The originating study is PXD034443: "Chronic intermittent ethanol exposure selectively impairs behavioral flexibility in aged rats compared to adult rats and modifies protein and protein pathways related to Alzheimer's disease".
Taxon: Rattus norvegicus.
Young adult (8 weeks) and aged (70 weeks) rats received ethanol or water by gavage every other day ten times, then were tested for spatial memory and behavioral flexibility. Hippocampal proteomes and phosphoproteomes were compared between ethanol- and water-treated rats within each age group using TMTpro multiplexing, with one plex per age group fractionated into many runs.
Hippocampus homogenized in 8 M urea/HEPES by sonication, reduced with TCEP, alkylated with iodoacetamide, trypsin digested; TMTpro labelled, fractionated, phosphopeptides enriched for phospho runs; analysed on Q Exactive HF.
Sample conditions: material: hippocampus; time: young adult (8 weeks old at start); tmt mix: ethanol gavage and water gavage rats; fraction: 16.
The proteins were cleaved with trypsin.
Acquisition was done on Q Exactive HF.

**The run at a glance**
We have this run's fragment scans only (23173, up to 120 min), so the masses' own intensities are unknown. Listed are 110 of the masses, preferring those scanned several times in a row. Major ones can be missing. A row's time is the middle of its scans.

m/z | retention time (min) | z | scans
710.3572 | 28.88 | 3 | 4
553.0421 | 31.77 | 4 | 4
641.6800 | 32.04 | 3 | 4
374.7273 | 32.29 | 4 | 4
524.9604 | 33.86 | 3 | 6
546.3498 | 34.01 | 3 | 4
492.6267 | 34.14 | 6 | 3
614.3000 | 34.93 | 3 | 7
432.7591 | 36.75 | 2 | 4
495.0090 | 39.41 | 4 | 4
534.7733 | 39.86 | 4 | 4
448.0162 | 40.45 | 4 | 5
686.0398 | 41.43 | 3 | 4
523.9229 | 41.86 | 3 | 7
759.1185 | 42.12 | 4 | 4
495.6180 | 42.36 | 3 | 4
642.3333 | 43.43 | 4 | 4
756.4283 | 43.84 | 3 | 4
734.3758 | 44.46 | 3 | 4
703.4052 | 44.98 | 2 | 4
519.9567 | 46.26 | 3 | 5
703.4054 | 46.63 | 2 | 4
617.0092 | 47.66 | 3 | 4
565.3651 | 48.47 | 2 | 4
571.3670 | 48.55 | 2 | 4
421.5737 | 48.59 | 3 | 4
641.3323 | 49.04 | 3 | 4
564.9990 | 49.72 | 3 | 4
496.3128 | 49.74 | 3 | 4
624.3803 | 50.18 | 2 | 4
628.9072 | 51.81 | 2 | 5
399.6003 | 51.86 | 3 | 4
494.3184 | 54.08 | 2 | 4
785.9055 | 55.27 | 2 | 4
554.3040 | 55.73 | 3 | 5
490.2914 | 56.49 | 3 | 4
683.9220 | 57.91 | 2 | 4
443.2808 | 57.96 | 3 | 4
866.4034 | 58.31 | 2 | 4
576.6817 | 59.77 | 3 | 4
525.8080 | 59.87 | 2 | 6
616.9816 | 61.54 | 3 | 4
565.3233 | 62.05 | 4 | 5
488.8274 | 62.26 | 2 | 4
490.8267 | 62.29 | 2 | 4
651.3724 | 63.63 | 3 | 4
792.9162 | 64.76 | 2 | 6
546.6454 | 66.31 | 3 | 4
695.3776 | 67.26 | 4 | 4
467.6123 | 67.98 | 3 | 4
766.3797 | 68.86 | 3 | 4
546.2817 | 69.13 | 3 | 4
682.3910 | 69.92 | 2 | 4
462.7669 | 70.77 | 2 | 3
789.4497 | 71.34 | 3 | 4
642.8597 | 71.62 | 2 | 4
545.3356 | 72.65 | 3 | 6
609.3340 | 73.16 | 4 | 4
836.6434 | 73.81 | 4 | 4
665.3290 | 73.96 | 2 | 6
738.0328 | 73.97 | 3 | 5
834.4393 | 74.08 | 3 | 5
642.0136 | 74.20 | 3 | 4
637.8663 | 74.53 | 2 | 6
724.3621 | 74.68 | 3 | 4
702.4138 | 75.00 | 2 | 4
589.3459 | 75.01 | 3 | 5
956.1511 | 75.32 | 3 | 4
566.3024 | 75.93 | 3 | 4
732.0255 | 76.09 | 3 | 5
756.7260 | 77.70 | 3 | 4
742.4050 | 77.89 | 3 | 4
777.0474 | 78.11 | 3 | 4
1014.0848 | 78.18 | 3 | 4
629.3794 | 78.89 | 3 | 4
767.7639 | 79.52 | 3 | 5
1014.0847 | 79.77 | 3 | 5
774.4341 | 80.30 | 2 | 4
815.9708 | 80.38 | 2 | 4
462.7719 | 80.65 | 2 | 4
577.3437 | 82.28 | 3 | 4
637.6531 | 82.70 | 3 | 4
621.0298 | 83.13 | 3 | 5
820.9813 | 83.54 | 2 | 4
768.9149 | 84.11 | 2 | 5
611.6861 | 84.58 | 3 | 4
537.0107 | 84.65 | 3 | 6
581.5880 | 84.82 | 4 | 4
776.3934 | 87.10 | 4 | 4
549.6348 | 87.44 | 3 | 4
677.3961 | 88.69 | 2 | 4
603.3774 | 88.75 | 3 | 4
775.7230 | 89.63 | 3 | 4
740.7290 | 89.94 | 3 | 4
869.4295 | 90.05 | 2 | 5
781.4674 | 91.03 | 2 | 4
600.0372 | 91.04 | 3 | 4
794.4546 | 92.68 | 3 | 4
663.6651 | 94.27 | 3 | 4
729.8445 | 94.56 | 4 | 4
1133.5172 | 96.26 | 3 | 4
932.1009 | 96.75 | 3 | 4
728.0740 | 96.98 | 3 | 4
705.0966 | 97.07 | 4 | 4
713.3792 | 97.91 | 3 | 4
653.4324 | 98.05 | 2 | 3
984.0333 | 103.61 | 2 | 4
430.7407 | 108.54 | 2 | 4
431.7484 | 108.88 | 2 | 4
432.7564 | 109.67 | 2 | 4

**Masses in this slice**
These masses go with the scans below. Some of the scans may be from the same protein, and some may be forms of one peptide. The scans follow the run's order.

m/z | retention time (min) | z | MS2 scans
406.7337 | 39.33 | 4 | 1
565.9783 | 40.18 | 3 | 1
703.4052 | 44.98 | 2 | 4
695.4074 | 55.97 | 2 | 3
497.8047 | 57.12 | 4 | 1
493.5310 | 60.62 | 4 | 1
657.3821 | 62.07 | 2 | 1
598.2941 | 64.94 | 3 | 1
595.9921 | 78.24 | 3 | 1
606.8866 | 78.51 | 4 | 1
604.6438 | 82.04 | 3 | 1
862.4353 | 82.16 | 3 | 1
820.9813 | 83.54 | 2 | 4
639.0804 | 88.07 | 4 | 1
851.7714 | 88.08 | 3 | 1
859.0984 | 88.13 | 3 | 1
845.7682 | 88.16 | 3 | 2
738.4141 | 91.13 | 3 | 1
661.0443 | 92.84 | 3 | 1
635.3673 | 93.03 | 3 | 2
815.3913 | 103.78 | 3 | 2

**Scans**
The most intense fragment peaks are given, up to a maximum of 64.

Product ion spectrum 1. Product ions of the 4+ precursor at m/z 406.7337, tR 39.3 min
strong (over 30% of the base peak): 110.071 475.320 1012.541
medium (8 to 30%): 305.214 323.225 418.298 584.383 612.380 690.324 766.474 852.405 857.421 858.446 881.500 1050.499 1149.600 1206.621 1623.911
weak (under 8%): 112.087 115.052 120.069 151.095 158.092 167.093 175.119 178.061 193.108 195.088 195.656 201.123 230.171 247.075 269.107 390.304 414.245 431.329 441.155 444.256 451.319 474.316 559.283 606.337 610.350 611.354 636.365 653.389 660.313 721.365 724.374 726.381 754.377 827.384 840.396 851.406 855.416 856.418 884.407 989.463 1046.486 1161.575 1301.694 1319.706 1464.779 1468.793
Interpretation: no reliable match

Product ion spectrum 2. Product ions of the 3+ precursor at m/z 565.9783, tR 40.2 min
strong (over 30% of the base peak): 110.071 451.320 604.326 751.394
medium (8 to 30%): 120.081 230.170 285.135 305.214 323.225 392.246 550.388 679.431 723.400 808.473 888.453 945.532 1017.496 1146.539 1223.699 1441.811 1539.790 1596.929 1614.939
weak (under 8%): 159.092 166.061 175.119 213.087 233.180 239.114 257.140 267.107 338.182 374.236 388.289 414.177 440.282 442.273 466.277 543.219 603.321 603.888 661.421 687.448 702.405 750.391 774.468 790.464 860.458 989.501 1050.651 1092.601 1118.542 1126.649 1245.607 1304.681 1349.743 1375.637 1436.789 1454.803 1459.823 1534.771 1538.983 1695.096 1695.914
Interpretation: [TMTpro]-SPDFHEEVK[TMTpro]
Est. probability: 0.99
Source protein: Dedicator of cytokinesis 7 (Dock7, A0A8I6ACL2)
Ion assignments: 110.071 is immonium H; 120.081 is immonium F; 213.087 is PD internal; 239.114 is HE-CO internal; 257.140 is FH-CO internal; 267.107 is HE internal; 285.135 is FH internal; 305.214 is intact tag; 392.246 is b1; 414.177 is FHE internal; 451.320 is y1; 543.219 is FHEE internal; 550.388 is y2; 604.326 is b3; 661.421 is y3-H2O; 679.431 is y3; 723.400 is a4; 751.394 is b4; 790.464 is y4-H2O; 808.473 is y4; 860.458 is a5; 888.453 is b5; 945.532 is y5; 989.501 is a6; 1017.496 is b6; 1092.601 is y6; 1118.542 is a7; 1146.539 is b7; 1245.607 is b8; 1304.681 is y8; 1695.914 is p

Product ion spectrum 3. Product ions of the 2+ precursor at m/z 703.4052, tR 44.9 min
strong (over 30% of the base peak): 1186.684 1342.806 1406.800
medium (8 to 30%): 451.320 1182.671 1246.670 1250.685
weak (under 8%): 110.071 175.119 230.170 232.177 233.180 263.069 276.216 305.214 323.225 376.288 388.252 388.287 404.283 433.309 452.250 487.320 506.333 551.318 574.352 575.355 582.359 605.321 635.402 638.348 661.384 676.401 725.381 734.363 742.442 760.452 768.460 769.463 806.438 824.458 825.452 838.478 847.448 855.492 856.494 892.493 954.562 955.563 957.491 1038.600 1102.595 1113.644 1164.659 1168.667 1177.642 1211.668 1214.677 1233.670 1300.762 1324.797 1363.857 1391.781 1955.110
Interpretation: [TMTpro]-M[Oxidation]VSSVMK[TMTpro]
Est. probability: 0.90
Source protein: Neuron-specific calcium-binding protein hippocalcin (Hpca, P84076) (or a close relative)
Ion assignments: 305.214 is intact tag; 433.309 is y1-H2O; 451.320 is y1; 452.250 is b1; 487.320 is b2-CH4SO; 551.318 is b2; 574.352 is b3-CH4SO; 582.359 is y2; 638.348 is b3; 661.384 is b4-CH4SO; 725.381 is b4; 760.452 is b5-CH4SO; 768.460 is y4; 806.438 is b5-H2O; 824.458 is b5; 855.492 is y5; 954.562 is y6

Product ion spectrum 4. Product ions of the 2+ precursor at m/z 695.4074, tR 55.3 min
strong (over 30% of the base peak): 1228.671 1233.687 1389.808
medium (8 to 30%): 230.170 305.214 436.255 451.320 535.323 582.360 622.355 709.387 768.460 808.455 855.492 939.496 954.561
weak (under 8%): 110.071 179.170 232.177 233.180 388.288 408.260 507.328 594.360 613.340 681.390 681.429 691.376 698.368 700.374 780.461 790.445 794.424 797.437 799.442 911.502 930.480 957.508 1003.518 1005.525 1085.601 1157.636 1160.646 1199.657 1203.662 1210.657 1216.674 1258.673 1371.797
Against scan 3, this peptide measures about 16.00 Da lighter. Shared peaks include scan 3's y1, y2, y4, y5 and y6. Moved by the same mass: that scan's b1 to 436.255, b2 to 535.323, b3 to 622.355, b4 to 709.387, b5 to 808.455.
Interpretation: [TMTpro]-MVSSVMK[TMTpro]
Est. probability: 0.99
Source protein: Neuron-specific calcium-binding protein hippocalcin (Hpca, P84076) (or a close relative)
Ion assignments: 305.214 is intact tag; 408.260 is a1; 436.255 is b1; 451.320 is y1; 507.328 is a2; 535.323 is b2; 582.360 is y2; 594.360 is a3; 622.355 is b3; 681.390 is a4; 681.429 is y3; 691.376 is b4-H2O; 709.387 is b4; 768.460 is y4; 780.461 is a5; 790.445 is b5-H2O; 808.455 is b5; 855.492 is y5; 911.502 is a6; 939.496 is b6; 954.561 is y6; 1389.808 is p

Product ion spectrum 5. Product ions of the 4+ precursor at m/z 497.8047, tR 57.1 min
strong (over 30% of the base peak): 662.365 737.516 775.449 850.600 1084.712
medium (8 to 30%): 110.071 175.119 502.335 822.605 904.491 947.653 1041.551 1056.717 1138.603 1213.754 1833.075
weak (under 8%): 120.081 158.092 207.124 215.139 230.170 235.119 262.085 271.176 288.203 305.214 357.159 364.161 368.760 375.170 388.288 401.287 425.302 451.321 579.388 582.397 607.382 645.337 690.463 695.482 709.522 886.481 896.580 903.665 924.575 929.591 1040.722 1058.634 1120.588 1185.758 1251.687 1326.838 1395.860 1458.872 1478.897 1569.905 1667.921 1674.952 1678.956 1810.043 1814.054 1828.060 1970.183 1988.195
Interpretation: [TMTpro]-K[TMTpro]LPHELC[Carbamidomethyl]TLIR
Est. probability: 0.99
Source protein: Mitochondrial-processing peptidase subunit alpha (Pmpca, A0A8I6GHY3)
Ion assignments: 110.071 is immonium H; 158.092 is y1-NH3; 175.119 is y1; 207.124 is PH-CO internal; 215.139 is TL internal; 235.119 is PH internal; 262.085 is C[Carbamidomethyl]T internal; 271.176 is y2-NH3; 288.203 is y2; 305.214 is intact tag; 357.159 is LC[Carbamidomethyl]T-H2O internal; 364.161 is PHE internal; 375.170 is LC[Carbamidomethyl]T internal; 401.287 is y3; 502.335 is y4; 607.382 is b5++; 645.337 is y5-NH3; 662.365 is y5; 709.522 is a1; 737.516 is b1; 775.449 is y6; 822.605 is a2; 850.600 is b2; 886.481 is y7-H2O; 904.491 is y7; 947.653 is b3; 1041.551 is y8; 1056.717 is a4; 1084.712 is b4; 1120.588 is y9-H2O; 1138.603 is y9; 1185.758 is a5; 1213.754 is b5; 1251.687 is y10; 1326.838 is b6; 1569.905 is b8-H2O; 1988.195 is p

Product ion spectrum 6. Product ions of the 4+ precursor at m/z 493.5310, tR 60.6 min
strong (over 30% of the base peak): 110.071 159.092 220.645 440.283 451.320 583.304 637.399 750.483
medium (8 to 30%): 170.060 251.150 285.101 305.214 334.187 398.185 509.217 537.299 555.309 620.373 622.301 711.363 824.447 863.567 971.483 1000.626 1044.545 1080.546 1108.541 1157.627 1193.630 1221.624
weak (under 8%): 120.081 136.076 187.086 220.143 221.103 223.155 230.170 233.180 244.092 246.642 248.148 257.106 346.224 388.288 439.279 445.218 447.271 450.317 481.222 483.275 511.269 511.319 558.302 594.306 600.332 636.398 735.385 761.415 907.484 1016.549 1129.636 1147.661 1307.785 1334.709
Interpretation: [TMTpro]-YDQLM[Oxidation]HLLWK[TMTpro]
Est. probability: 0.99
Source protein: NADH-ubiquinone oxidoreductase chain 1 (Mt-nd1, P03889)
Ion assignments: 110.071 is immonium H; 136.076 is immonium Y; 159.092 is immonium W; 223.155 is HL-CO internal; 244.092 is DQ internal; 251.150 is HL internal; 257.106 is M[Oxidation]H-CO internal; 285.101 is M[Oxidation]H internal; 305.214 is intact tag; 398.185 is LM[Oxidation]H internal; 440.283 is a1; 451.320 is y1; 511.269 is LM[Oxidation]HL internal; 555.309 is a2; 583.304 is b2; 620.373 is y2-NH3; 637.399 is y2; 711.363 is b3; 750.483 is y3; 824.447 is b4; 863.567 is y4; 907.484 is b5-CH4SO; 971.483 is b5; 1000.626 is y5; 1044.545 is b6-CH4SO; 1080.546 is a6; 1108.541 is b6; 1147.661 is y6; 1157.627 is b7-CH4SO; 1193.630 is a7; 1221.624 is b7; 1334.709 is b8

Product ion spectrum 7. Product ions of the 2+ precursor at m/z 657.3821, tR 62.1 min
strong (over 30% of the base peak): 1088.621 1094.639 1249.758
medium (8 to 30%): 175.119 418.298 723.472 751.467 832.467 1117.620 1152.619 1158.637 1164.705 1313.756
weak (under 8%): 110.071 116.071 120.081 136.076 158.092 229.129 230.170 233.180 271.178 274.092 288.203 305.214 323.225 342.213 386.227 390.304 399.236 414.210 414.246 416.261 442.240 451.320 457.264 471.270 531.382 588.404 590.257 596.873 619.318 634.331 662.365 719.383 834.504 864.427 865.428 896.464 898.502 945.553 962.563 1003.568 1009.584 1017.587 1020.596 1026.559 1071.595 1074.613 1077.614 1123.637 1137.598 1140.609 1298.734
Interpretation: [TMTpro]-ILGYM[Oxidation]QLR
Est. probability: 0.90
Source protein: NADH-ubiquinone oxidoreductase chain 1 (Mt-nd1, P03889)
Ion assignments: 136.076 is immonium Y; 158.092 is y1-NH3; 175.119 is y1; 271.178 is y2-NH3; 288.203 is y2; 305.214 is intact tag; 390.304 is a1; 399.236 is y3-NH3; 416.261 is y3; 418.298 is b1; 531.382 is b2; 588.404 is b3; 662.365 is y5-CH4SO; 719.383 is y6-CH4SO; 723.472 is a4; 751.467 is b4; 832.467 is y7-CH4SO; 834.504 is b5-CH4SO; 896.464 is y7; 898.502 is b5; 962.563 is b6-CH4SO; 1026.559 is b6; 1313.756 is p

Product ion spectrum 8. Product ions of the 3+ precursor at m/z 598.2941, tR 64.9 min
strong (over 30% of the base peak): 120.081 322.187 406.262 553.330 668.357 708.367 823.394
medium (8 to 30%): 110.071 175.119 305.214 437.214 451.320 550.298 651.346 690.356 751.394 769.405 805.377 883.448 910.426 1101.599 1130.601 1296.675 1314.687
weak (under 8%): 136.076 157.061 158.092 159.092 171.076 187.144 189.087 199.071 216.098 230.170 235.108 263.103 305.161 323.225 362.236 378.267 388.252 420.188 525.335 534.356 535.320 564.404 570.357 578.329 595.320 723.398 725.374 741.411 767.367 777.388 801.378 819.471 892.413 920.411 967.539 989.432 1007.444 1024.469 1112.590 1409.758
Interpretation: [TMTpro]-TFDTNSDGTIDFR
Est. probability: 0.99
Source protein: Neuron-specific calcium-binding protein hippocalcin (Hpca, P84076) (or a close relative)
Ion assignments: 120.081 is immonium F; 158.092 is y1-NH3; 175.119 is y1; 216.098 is TN internal; 235.108 is FD-CO internal; 263.103 is FD internal; 305.161 is y2-NH3; 305.214 is intact tag; 322.187 is y2; 378.267 is a1; 406.262 is b1; 420.188 is y3-NH3; 437.214 is y3; 525.335 is a2; 535.320 is b2-H2O; 550.298 is y4; 553.330 is b2; 651.346 is y5; 668.357 is b3; 690.356 is y6-H2O; 708.367 is y6; 741.411 is a4; 751.394 is b4-H2O; 769.405 is b4; 805.377 is y7-H2O; 823.394 is y7; 883.448 is b5; 892.413 is y8-H2O; 910.426 is y8; 1007.444 is y9-NH3; 1024.469 is y9

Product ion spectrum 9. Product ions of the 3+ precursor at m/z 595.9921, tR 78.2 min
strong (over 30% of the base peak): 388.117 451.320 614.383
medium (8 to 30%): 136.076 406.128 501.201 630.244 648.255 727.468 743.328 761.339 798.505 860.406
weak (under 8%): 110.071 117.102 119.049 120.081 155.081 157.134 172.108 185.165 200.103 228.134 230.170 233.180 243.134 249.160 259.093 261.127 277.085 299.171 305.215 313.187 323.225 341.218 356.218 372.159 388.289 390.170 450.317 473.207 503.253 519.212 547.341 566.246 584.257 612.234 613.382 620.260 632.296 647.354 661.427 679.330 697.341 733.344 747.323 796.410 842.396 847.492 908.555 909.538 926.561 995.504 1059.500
Interpretation: EEM[Oxidation]LEIVQAIYK[TMTpro]
Est. probability: 0.99
Source protein: Neuron-specific calcium-binding protein hippocalcin (Hpca, P84076)
Ion assignments: 136.076 is immonium Y; 172.108 is QA-CO internal; 200.103 is QA internal; 228.134 is VQ internal; 243.134 is LE internal; 259.093 is b2; 261.127 is M[Oxidation]L internal; 277.085 is EM[Oxidation] internal; 299.171 is VQA internal; 305.215 is intact tag; 313.187 is QAI internal; 341.218 is IVQ internal; 356.218 is LEI internal; 372.159 is EM[Oxidation]L-H2O internal; 388.117 is b3-H2O; 390.170 is EM[Oxidation]L internal; 406.128 is b3; 451.320 is y1; 501.201 is b4-H2O; 503.253 is M[Oxidation]LEI internal; 519.212 is b4; 584.257 is b5-CH4SO; 614.383 is y2; 620.260 is a5; 630.244 is b5-H2O; 648.255 is b5; 697.341 is b6-CH4SO; 727.468 is y3; 733.344 is a6; 743.328 is b6-H2O; 761.339 is b6; 796.410 is b7-CH4SO; 798.505 is y4; 842.396 is b7-H2O; 860.406 is b7; 909.538 is y5-NH3; 926.561 is y5; 995.504 is b9-CH4SO; 1059.500 is b9

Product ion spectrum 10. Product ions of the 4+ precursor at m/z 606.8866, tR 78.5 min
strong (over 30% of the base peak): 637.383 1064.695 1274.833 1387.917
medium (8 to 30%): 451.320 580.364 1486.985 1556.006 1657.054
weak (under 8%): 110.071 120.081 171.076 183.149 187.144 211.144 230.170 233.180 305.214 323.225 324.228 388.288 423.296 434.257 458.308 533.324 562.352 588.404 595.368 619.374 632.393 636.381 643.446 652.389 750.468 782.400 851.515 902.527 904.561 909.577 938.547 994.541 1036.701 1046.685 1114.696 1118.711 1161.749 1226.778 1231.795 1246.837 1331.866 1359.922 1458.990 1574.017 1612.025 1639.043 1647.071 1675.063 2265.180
Interpretation: [TMTpro]-EVVK[TMTpro]PLLVSTLGEK[TMTpro]
Est. probability: 0.99
Source protein: Methyl-CpG-binding protein 2 (Mecp2, Q00566)
Ion assignments: 183.149 is PL-CO internal; 211.144 is PL internal; 305.214 is intact tag; 324.228 is PLL internal; 423.296 is PLLV internal; 434.257 is b1; 451.320 is y1; 533.324 is b2; 562.352 is y2-H2O; 580.364 is y2; 619.374 is y3-H2O; 632.393 is b3; 637.383 is y3; 643.446 is K[TMTpro]PL internal; 750.468 is y4; 851.515 is y5; 938.547 is y6; 1036.701 is a4; 1046.685 is b4-H2O; 1064.695 is b4; 1161.749 is b5; 1246.837 is a6; 1274.833 is b6; 1359.922 is a7; 1387.917 is b7; 1458.990 is a8; 1486.985 is b8; 1556.006 is b9-H2O; 1574.017 is b9; 1647.071 is a10; 1657.054 is b10-H2O; 1675.063 is b10

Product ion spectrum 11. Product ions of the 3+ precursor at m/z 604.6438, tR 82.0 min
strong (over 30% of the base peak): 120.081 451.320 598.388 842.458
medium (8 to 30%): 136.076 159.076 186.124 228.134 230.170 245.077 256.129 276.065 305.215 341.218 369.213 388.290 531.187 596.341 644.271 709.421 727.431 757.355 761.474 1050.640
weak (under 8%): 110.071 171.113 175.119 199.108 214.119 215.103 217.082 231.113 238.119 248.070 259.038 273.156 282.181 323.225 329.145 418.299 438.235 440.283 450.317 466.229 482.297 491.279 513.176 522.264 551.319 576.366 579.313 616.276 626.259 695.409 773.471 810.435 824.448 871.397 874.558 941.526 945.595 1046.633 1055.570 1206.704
Interpretation: DC[Carbamidomethyl]PTGILNVDEFK[TMTpro]
Est. probability: 0.99
Source protein: Neuron-specific calcium-binding protein hippocalcin (Hpca, P84076)
Ion assignments: 120.081 is immonium F; 159.076 is TG internal; 171.113 is GI internal; 186.124 is NV-CO internal; 199.108 is PT internal; 214.119 is NV internal; 215.103 is VD internal; 217.082 is DE-CO internal; 228.134 is LN internal; 238.119 is PTG-H2O internal; 245.077 is DE internal; 248.070 is a2; 256.129 is PTG internal; 276.065 is b2; 305.215 is intact tag; 329.145 is NVD internal; 341.218 is ILN internal; 369.213 is PTGI internal; 451.320 is y1; 482.297 is PTGIL internal; 513.176 is b5-H2O; 531.187 is b5; 596.341 is PTGILN internal; 598.388 is y2; 616.276 is a6; 626.259 is b6-H2O; 644.271 is b6; 709.421 is y3-H2O; 727.431 is y3; 757.355 is b7; 824.448 is y4-H2O; 842.458 is y4; 871.397 is b8; 941.526 is y5; 1055.570 is y6

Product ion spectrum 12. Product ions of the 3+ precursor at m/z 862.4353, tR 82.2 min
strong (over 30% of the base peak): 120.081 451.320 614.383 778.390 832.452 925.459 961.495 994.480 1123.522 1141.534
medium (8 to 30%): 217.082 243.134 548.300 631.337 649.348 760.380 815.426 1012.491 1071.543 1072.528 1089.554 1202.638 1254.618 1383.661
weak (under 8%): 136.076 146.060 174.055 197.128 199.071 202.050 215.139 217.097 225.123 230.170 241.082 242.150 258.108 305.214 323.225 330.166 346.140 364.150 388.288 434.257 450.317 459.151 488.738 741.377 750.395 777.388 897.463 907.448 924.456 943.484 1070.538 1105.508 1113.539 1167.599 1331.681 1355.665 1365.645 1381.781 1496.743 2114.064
Interpretation: [TMTpro]-ENTEFSELELQEW[Dioxidation]YK[TMTpro]
Est. probability: 0.90
Source protein: Neuron-specific calcium-binding protein hippocalcin (Hpca, P84076)
Ion assignments: 120.081 is immonium F; 136.076 is immonium Y; 199.071 is SE-H2O internal; 215.139 is EL-CO internal; 217.082 is SE internal; 225.123 is EL-H2O internal; 242.150 is LQ internal; 243.134 is EL internal; 258.108 is QE internal; 305.214 is intact tag; 330.166 is SEL internal; 346.140 is EFS-H2O internal; 364.150 is EFS internal; 434.257 is b1; 451.320 is y1; 548.300 is b2; 614.383 is y2; 631.337 is b3-H2O; 649.348 is b3; 750.395 is a4; 760.380 is b4-H2O; 778.390 is b4; 815.426 is y3-NH3; 832.452 is y3; 897.463 is a5; 907.448 is b5-H2O; 925.459 is b5; 943.484 is y4-H2O; 961.495 is y4; 994.480 is b6-H2O; 1012.491 is b6; 1071.543 is y5-H2O; 1072.528 is y5-NH3; 1089.554 is y5; 1113.539 is a7; 1123.522 is b7-H2O; 1141.534 is b7; 1202.638 is y6; 1254.618 is b8; 1331.681 is y7; 1355.665 is a9; 1365.645 is b9-H2O; 1383.661 is b9; 1496.743 is b10

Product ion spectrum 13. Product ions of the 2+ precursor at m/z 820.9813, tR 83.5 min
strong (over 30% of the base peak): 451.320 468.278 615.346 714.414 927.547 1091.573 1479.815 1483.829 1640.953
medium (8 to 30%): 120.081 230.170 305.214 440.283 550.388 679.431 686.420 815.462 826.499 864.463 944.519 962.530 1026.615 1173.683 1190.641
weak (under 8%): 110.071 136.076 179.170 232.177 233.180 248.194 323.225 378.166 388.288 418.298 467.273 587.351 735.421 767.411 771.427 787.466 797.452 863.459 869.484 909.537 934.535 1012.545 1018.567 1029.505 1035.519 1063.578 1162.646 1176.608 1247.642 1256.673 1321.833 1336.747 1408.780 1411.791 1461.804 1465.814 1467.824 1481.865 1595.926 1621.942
Interpretation: [TMTpro]-YFVTFEVK[TMTpro]
Est. probability: 0.99
Source protein: NADH dehydrogenase [ubiquinone] 1 alpha subcomplex assembly factor 4 (Ndufaf4, Q9NQR8)
Ion assignments: 120.081 is immonium F; 136.076 is immonium Y; 305.214 is intact tag; 378.166 is TFE internal; 440.283 is a1; 451.320 is y1; 468.278 is b1; 550.388 is y2; 587.351 is y7++; 615.346 is b2; 679.431 is y3; 686.420 is a3; 714.414 is b3; 787.466 is a4; 797.452 is b4-H2O; 815.462 is b4; 826.499 is y4; 909.537 is y5-H2O; 927.547 is y5; 934.535 is a5; 944.519 is b5-H2O; 962.530 is b5; 1026.615 is y6; 1063.578 is a6; 1091.573 is b6; 1162.646 is a7; 1173.683 is y7; 1190.641 is b7; 1640.953 is p

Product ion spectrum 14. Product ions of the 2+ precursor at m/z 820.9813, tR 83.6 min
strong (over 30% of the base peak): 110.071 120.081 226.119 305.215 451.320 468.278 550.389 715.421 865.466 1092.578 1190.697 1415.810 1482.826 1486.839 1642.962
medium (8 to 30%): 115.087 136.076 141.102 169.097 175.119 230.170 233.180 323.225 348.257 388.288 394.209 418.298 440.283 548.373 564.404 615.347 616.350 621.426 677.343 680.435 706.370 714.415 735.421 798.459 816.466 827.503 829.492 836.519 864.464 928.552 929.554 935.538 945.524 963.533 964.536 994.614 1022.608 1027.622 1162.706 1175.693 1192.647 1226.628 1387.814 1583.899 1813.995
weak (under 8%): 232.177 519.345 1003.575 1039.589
The same precursor as scan 13 and at about the same time. Shared peaks include that scan's b1, b2, b3, y1 and y2.
Interpretation: [TMTpro]-YFVTFEVK[TMTpro]
Est. probability: 0.95
Source protein: NADH dehydrogenase [ubiquinone] 1 alpha subcomplex assembly factor 4 (Ndufaf4, Q9NQR8)
Ion assignments: 120.081 is immonium F; 136.076 is immonium Y; 305.215 is intact tag; 440.283 is a1; 451.320 is y1; 468.278 is b1; 550.389 is y2; 615.347 is b2; 714.415 is b3

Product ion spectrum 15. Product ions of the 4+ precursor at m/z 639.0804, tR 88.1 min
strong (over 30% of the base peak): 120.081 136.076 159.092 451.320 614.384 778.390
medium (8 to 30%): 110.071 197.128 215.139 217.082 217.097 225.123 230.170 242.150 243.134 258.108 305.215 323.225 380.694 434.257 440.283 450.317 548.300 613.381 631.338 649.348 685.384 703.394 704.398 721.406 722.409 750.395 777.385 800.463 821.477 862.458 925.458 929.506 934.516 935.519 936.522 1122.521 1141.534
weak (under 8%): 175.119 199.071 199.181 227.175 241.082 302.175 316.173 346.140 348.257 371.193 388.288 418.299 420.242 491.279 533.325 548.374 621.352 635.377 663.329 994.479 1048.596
Against scan 12, the neutral mass is about 31.99 Da lighter. The peaks in common include scan 12's b1, b2, b3, b4, b5, b7, y1 and y2. Moved by the same mass: that scan's y3 to 800.463, y4 to 929.506.
Interpretation: [TMTpro]-ENTEFSELELQEWYK[TMTpro]
Est. probability: 0.99
Source protein: Neuron-specific calcium-binding protein hippocalcin (Hpca, P84076)
Ion assignments: 120.081 is immonium F; 136.076 is immonium Y; 159.092 is immonium W; 199.071 is SE-H2O internal; 215.139 is EL-CO internal; 217.082 is SE internal; 225.123 is EL-H2O internal; 242.150 is LQ internal; 243.134 is EL internal; 258.108 is QE internal; 305.215 is intact tag; 371.193 is ELQ internal; 434.257 is b1; 451.320 is y1; 548.300 is b2; 614.384 is y2; 621.352 is a3; 631.338 is b3-H2O; 649.348 is b3; 750.395 is a4; 778.390 is b4; 800.463 is y3; 925.458 is b5; 929.506 is y4; 994.479 is b6-H2O; 1141.534 is b7

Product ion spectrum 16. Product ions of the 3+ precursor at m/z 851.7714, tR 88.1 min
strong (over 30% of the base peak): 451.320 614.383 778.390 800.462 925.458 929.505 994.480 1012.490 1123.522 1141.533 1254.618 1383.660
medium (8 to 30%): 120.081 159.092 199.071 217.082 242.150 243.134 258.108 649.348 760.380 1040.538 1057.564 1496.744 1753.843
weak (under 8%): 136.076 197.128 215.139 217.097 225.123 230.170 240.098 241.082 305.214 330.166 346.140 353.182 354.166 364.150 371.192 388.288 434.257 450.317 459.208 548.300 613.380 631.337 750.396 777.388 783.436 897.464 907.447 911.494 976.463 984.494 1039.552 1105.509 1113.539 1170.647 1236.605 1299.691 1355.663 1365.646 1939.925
The same neutral mass as scan 15, in a different charge state and at about the same time. The peaks in common include that scan's b3, b4, b5, b7, y1, y2, y3 and y4.
Interpretation: [TMTpro]-ENTEFSELELQEWYK[TMTpro]
Est. probability: 0.99
Source protein: Neuron-specific calcium-binding protein hippocalcin (Hpca, P84076)
Ion assignments: 120.081 is immonium F; 136.076 is immonium Y; 159.092 is immonium W; 199.071 is SE-H2O internal; 215.139 is EL-CO internal; 217.082 is SE internal; 225.123 is EL-H2O internal; 240.098 is QE-H2O internal; 242.150 is LQ internal; 243.134 is EL internal; 258.108 is QE internal; 305.214 is intact tag; 330.166 is SEL internal; 346.140 is EFS-H2O internal; 353.182 is ELQ-H2O internal; 364.150 is EFS internal; 371.192 is ELQ internal; 434.257 is b1; 451.320 is y1; 459.208 is SELE internal; 548.300 is b2; 614.383 is y2; 631.337 is b3-H2O; 649.348 is b3; 750.396 is a4; 760.380 is b4-H2O; 778.390 is b4; 783.436 is y3-NH3; 800.462 is y3; 897.464 is a5; 907.447 is b5-H2O; 911.494 is y4-H2O; 925.458 is b5; 929.505 is y4; 984.494 is a6; 994.480 is b6-H2O; 1012.490 is b6; 1039.552 is y5-H2O; 1040.538 is y5-NH3; 1057.564 is y5; 1113.539 is a7; 1123.522 is b7-H2O; 1141.533 is b7; 1170.647 is y6; 1236.605 is b8-H2O; 1254.618 is b8; 1299.691 is y7; 1355.663 is a9; 1365.646 is b9-H2O; 1383.660 is b9; 1496.744 is b10; 1753.843 is b12; 1939.925 is b13

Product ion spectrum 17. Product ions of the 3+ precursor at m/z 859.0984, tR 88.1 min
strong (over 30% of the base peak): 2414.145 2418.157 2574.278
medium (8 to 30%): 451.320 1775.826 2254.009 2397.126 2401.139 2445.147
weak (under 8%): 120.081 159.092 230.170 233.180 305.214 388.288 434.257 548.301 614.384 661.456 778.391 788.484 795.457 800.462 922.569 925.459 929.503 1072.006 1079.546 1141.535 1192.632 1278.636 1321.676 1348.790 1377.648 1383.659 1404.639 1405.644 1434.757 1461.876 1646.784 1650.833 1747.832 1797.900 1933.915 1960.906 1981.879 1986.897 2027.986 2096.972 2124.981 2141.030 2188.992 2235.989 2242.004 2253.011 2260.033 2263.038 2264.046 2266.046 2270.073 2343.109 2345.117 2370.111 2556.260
Interpretation: unassigned

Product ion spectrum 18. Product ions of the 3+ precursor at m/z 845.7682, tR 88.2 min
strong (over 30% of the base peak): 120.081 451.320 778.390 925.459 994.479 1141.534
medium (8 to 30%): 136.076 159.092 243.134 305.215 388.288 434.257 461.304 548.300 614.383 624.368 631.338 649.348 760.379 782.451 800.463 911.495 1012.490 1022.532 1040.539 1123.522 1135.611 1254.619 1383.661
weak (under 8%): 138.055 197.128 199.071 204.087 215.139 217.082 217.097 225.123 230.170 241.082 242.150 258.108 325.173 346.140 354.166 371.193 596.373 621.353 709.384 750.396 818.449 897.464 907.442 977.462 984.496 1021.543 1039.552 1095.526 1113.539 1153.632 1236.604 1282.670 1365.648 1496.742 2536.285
Against scan 16, the neutral mass is about 18.01 Da lighter. Recurring here: scan 16's b6, b7, b8, b9, b10, y1, y2 and y3. Shifted by that mass: that scan's y4 to 911.495, y5 to 1039.552.
Interpretation: [TMTpro]-ENTEFSELELQE[Dehydrated]WYK[TMTpro]
Est. probability: 0.90
Source protein: Neuron-specific calcium-binding protein hippocalcin (Hpca, P84076)
Ion assignments: 120.081 is immonium F; 136.076 is immonium Y; 159.092 is immonium W; 199.071 is SE-H2O internal; 215.139 is EL-CO internal; 217.082 is SE internal; 225.123 is EL-H2O internal; 242.150 is LQ internal; 243.134 is EL internal; 305.215 is intact tag; 371.193 is ELQ internal; 434.257 is b1; 451.320 is y1; 548.300 is b2; 596.373 is y2-H2O; 614.383 is y2; 621.353 is a3; 631.338 is b3-H2O; 649.348 is b3; 750.396 is a4; 760.379 is b4-H2O; 778.390 is b4; 782.451 is y3-H2O; 800.463 is y3; 897.464 is a5; 907.442 is b5-H2O; 911.495 is y4; 925.459 is b5; 984.496 is a6; 994.479 is b6-H2O; 1012.490 is b6; 1021.543 is y5-H2O; 1022.532 is y5-NH3; 1039.552 is y5; 1113.539 is a7; 1123.522 is b7-H2O; 1135.611 is y6-NH3; 1141.534 is b7; 1236.604 is b8-H2O; 1254.619 is b8; 1365.648 is b9-H2O; 1383.661 is b9; 1496.742 is b10

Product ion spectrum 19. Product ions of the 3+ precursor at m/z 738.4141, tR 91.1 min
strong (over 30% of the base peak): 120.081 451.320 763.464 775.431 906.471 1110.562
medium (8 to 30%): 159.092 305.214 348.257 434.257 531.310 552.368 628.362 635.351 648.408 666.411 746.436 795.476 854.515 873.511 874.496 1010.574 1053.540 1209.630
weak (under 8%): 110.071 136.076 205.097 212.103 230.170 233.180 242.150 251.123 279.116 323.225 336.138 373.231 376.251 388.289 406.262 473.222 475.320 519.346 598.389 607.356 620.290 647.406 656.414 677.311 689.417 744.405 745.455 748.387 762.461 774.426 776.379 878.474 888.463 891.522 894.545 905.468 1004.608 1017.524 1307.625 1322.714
Interpretation: [TMTpro]-EPPFMFGVLQPNTK[TMTpro]
Est. probability: 0.99
Source protein: Adipocyte plasma membrane-associated protein (Apmap, Q7TP48)
Ion assignments: 120.081 is immonium F; 205.097 is FG internal; 212.103 is PN internal; 242.150 is LQ internal; 251.123 is FM-CO internal; 279.116 is FM internal; 305.214 is intact tag; 336.138 is MFG internal; 373.231 is y4-H2O++; 406.262 is a1; 434.257 is b1; 451.320 is y1; 473.222 is PPFM internal; 531.310 is b2; 552.368 is y2; 620.290 is PPFMF internal; 628.362 is b3; 666.411 is y3; 677.311 is PPFMFG internal; 745.455 is y4-H2O; 746.436 is y4-NH3; 763.464 is y4; 775.431 is b4; 873.511 is y5-H2O; 874.496 is y5-NH3; 878.474 is a5; 888.463 is b5-H2O; 891.522 is y5; 906.471 is b5; 1004.608 is y6; 1053.540 is b6; 1110.562 is b7; 1209.630 is b8; 1322.714 is b9

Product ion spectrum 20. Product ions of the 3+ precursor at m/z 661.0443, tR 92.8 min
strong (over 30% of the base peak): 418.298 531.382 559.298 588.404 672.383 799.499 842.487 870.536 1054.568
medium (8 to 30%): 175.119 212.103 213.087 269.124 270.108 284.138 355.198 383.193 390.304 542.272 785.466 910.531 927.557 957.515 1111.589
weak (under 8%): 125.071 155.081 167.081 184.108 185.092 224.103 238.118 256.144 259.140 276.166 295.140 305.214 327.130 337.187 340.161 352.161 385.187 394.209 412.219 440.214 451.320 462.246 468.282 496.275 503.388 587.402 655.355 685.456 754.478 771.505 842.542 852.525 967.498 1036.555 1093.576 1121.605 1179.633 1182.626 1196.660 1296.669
Interpretation: [TMTpro]-LLGPNAGPDGLIPWTR
Est. probability: 0.99
Source protein: Signal transducer and activator of transcription (Stat1, F1M9D6)
Ion assignments: 155.081 is GP internal; 175.119 is y1; 184.108 is PN-CO internal; 185.092 is PD-CO internal; 212.103 is PN internal; 213.087 is PD internal; 256.144 is PW-CO internal; 259.140 is y2-NH3; 269.124 is GPN internal; 270.108 is GPD internal; 276.166 is y2; 284.138 is PW internal; 305.214 is intact tag; 327.130 is GPDG internal; 340.161 is GPNA internal; 383.193 is PDGL internal; 385.187 is PWT internal; 390.304 is a1; 418.298 is b1; 462.246 is y3; 496.275 is PDGLI internal; 503.388 is a2; 531.382 is b2; 542.272 is y4-NH3; 559.298 is y4; 588.404 is b3; 655.355 is y5-NH3; 672.383 is y5; 685.456 is b4; 771.505 is a5; 785.466 is y6; 799.499 is b5; 842.487 is y7; 842.542 is a6; 852.525 is b6-H2O; 870.536 is b6; 910.531 is b7-NH3; 927.557 is b7; 957.515 is y8; 1036.555 is y9-H2O; 1054.568 is y9; 1093.576 is y10-H2O; 1111.589 is y10; 1179.633 is b10-NH3; 1182.626 is y11; 1196.660 is b10; 1296.669 is y12

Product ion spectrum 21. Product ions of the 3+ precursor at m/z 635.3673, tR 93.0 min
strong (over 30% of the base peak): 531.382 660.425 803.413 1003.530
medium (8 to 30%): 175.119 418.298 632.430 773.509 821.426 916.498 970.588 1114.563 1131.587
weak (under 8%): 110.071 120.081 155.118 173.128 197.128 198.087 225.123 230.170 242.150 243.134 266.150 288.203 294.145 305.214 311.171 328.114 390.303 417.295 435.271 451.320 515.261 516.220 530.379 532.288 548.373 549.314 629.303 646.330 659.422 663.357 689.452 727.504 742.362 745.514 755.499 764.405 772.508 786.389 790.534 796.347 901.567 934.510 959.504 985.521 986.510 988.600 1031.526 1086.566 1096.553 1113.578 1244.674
Interpretation: no peptide assigned

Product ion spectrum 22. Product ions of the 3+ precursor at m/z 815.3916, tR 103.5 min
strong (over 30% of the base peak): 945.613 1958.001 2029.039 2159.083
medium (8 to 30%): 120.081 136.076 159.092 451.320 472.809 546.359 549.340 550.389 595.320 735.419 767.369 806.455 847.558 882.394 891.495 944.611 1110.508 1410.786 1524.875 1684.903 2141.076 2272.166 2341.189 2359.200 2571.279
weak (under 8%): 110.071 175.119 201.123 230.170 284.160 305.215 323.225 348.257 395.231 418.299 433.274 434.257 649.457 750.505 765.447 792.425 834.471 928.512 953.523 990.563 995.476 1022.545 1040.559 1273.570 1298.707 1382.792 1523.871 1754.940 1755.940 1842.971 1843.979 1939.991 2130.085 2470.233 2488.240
Interpretation: [TMTpro]-LMWAFSMYDLDGN[Deamidated]GYISR
Est. probability: 0.95
Source protein: Neuron-specific calcium-binding protein hippocalcin (Hpca, P84076)
Ion assignments: 120.081 is immonium F; 136.076 is immonium Y; 159.092 is immonium W; 175.119 is y1; 305.215 is intact tag; 418.299 is b1; 549.340 is b2; 595.320 is y5; 735.419 is b3; 767.369 is y7; 806.455 is b4; 882.394 is y8; 953.523 is b5; 995.476 is y9; 1022.545 is b6-H2O; 1040.559 is b6; 1110.508 is y10; 1273.570 is y11

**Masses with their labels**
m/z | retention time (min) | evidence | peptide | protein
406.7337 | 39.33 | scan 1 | no label | -
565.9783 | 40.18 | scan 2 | [TMTpro]-SPDFHEEVK[TMTpro] | Dock7
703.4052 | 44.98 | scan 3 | [TMTpro]-M[Oxidation]VSSVMK[TMTpro] | Hpca (or a close relative)
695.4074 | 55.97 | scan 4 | [TMTpro]-MVSSVMK[TMTpro] | Hpca (or a close relative)
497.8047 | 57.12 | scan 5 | [TMTpro]-K[TMTpro]LPHELC[Carbamidomethyl]TLIR | Pmpca
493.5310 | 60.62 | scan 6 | [TMTpro]-YDQLM[Oxidation]HLLWK[TMTpro] | Mt-nd1
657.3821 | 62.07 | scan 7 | [TMTpro]-ILGYM[Oxidation]QLR | Mt-nd1
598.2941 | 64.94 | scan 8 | [TMTpro]-TFDTNSDGTIDFR | Hpca (or a close relative)
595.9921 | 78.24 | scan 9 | EEM[Oxidation]LEIVQAIYK[TMTpro] | Hpca
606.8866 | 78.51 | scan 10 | [TMTpro]-EVVK[TMTpro]PLLVSTLGEK[TMTpro] | Mecp2
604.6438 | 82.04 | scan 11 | DC[Carbamidomethyl]PTGILNVDEFK[TMTpro] | Hpca
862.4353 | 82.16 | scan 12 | [TMTpro]-ENTEFSELELQEW[Dioxidation]YK[TMTpro] | Hpca
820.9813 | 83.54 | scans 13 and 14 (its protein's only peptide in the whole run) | [TMTpro]-YFVTFEVK[TMTpro] | Ndufaf4 (rests on one peptide)
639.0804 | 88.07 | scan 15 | [TMTpro]-ENTEFSELELQEWYK[TMTpro] | Hpca
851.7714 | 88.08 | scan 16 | [TMTpro]-ENTEFSELELQEWYK[TMTpro] | Hpca
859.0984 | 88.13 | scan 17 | no label | -
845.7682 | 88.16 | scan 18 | [TMTpro]-ENTEFSELELQE[Dehydrated]WYK[TMTpro] | Hpca
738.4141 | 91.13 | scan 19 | [TMTpro]-EPPFMFGVLQPNTK[TMTpro] | Apmap
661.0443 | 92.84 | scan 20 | [TMTpro]-LLGPNAGPDGLIPWTR | Stat1
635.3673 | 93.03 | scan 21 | no label | -
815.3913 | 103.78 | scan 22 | [TMTpro]-LMWAFSMYDLDGN[Deamidated]GYISR | Hpca

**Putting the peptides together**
- Scans 3, 4, 8, 9, 11, 12, 15, 16, 18 and 22: 6 peptides of Neuron-specific calcium-binding protein hippocalcin (Hpca, P84076). These scans cover residues 18-32, 37-49, 71-83 and 101-137 of its 193 residues. 2 of the peptides could also come from a close relative.
- Scans 6 and 7: 2 peptides of NADH-ubiquinone oxidoreductase chain 1 (Mt-nd1, P03889). These scans cover residues 27-34 and 282-291 of its 318 residues.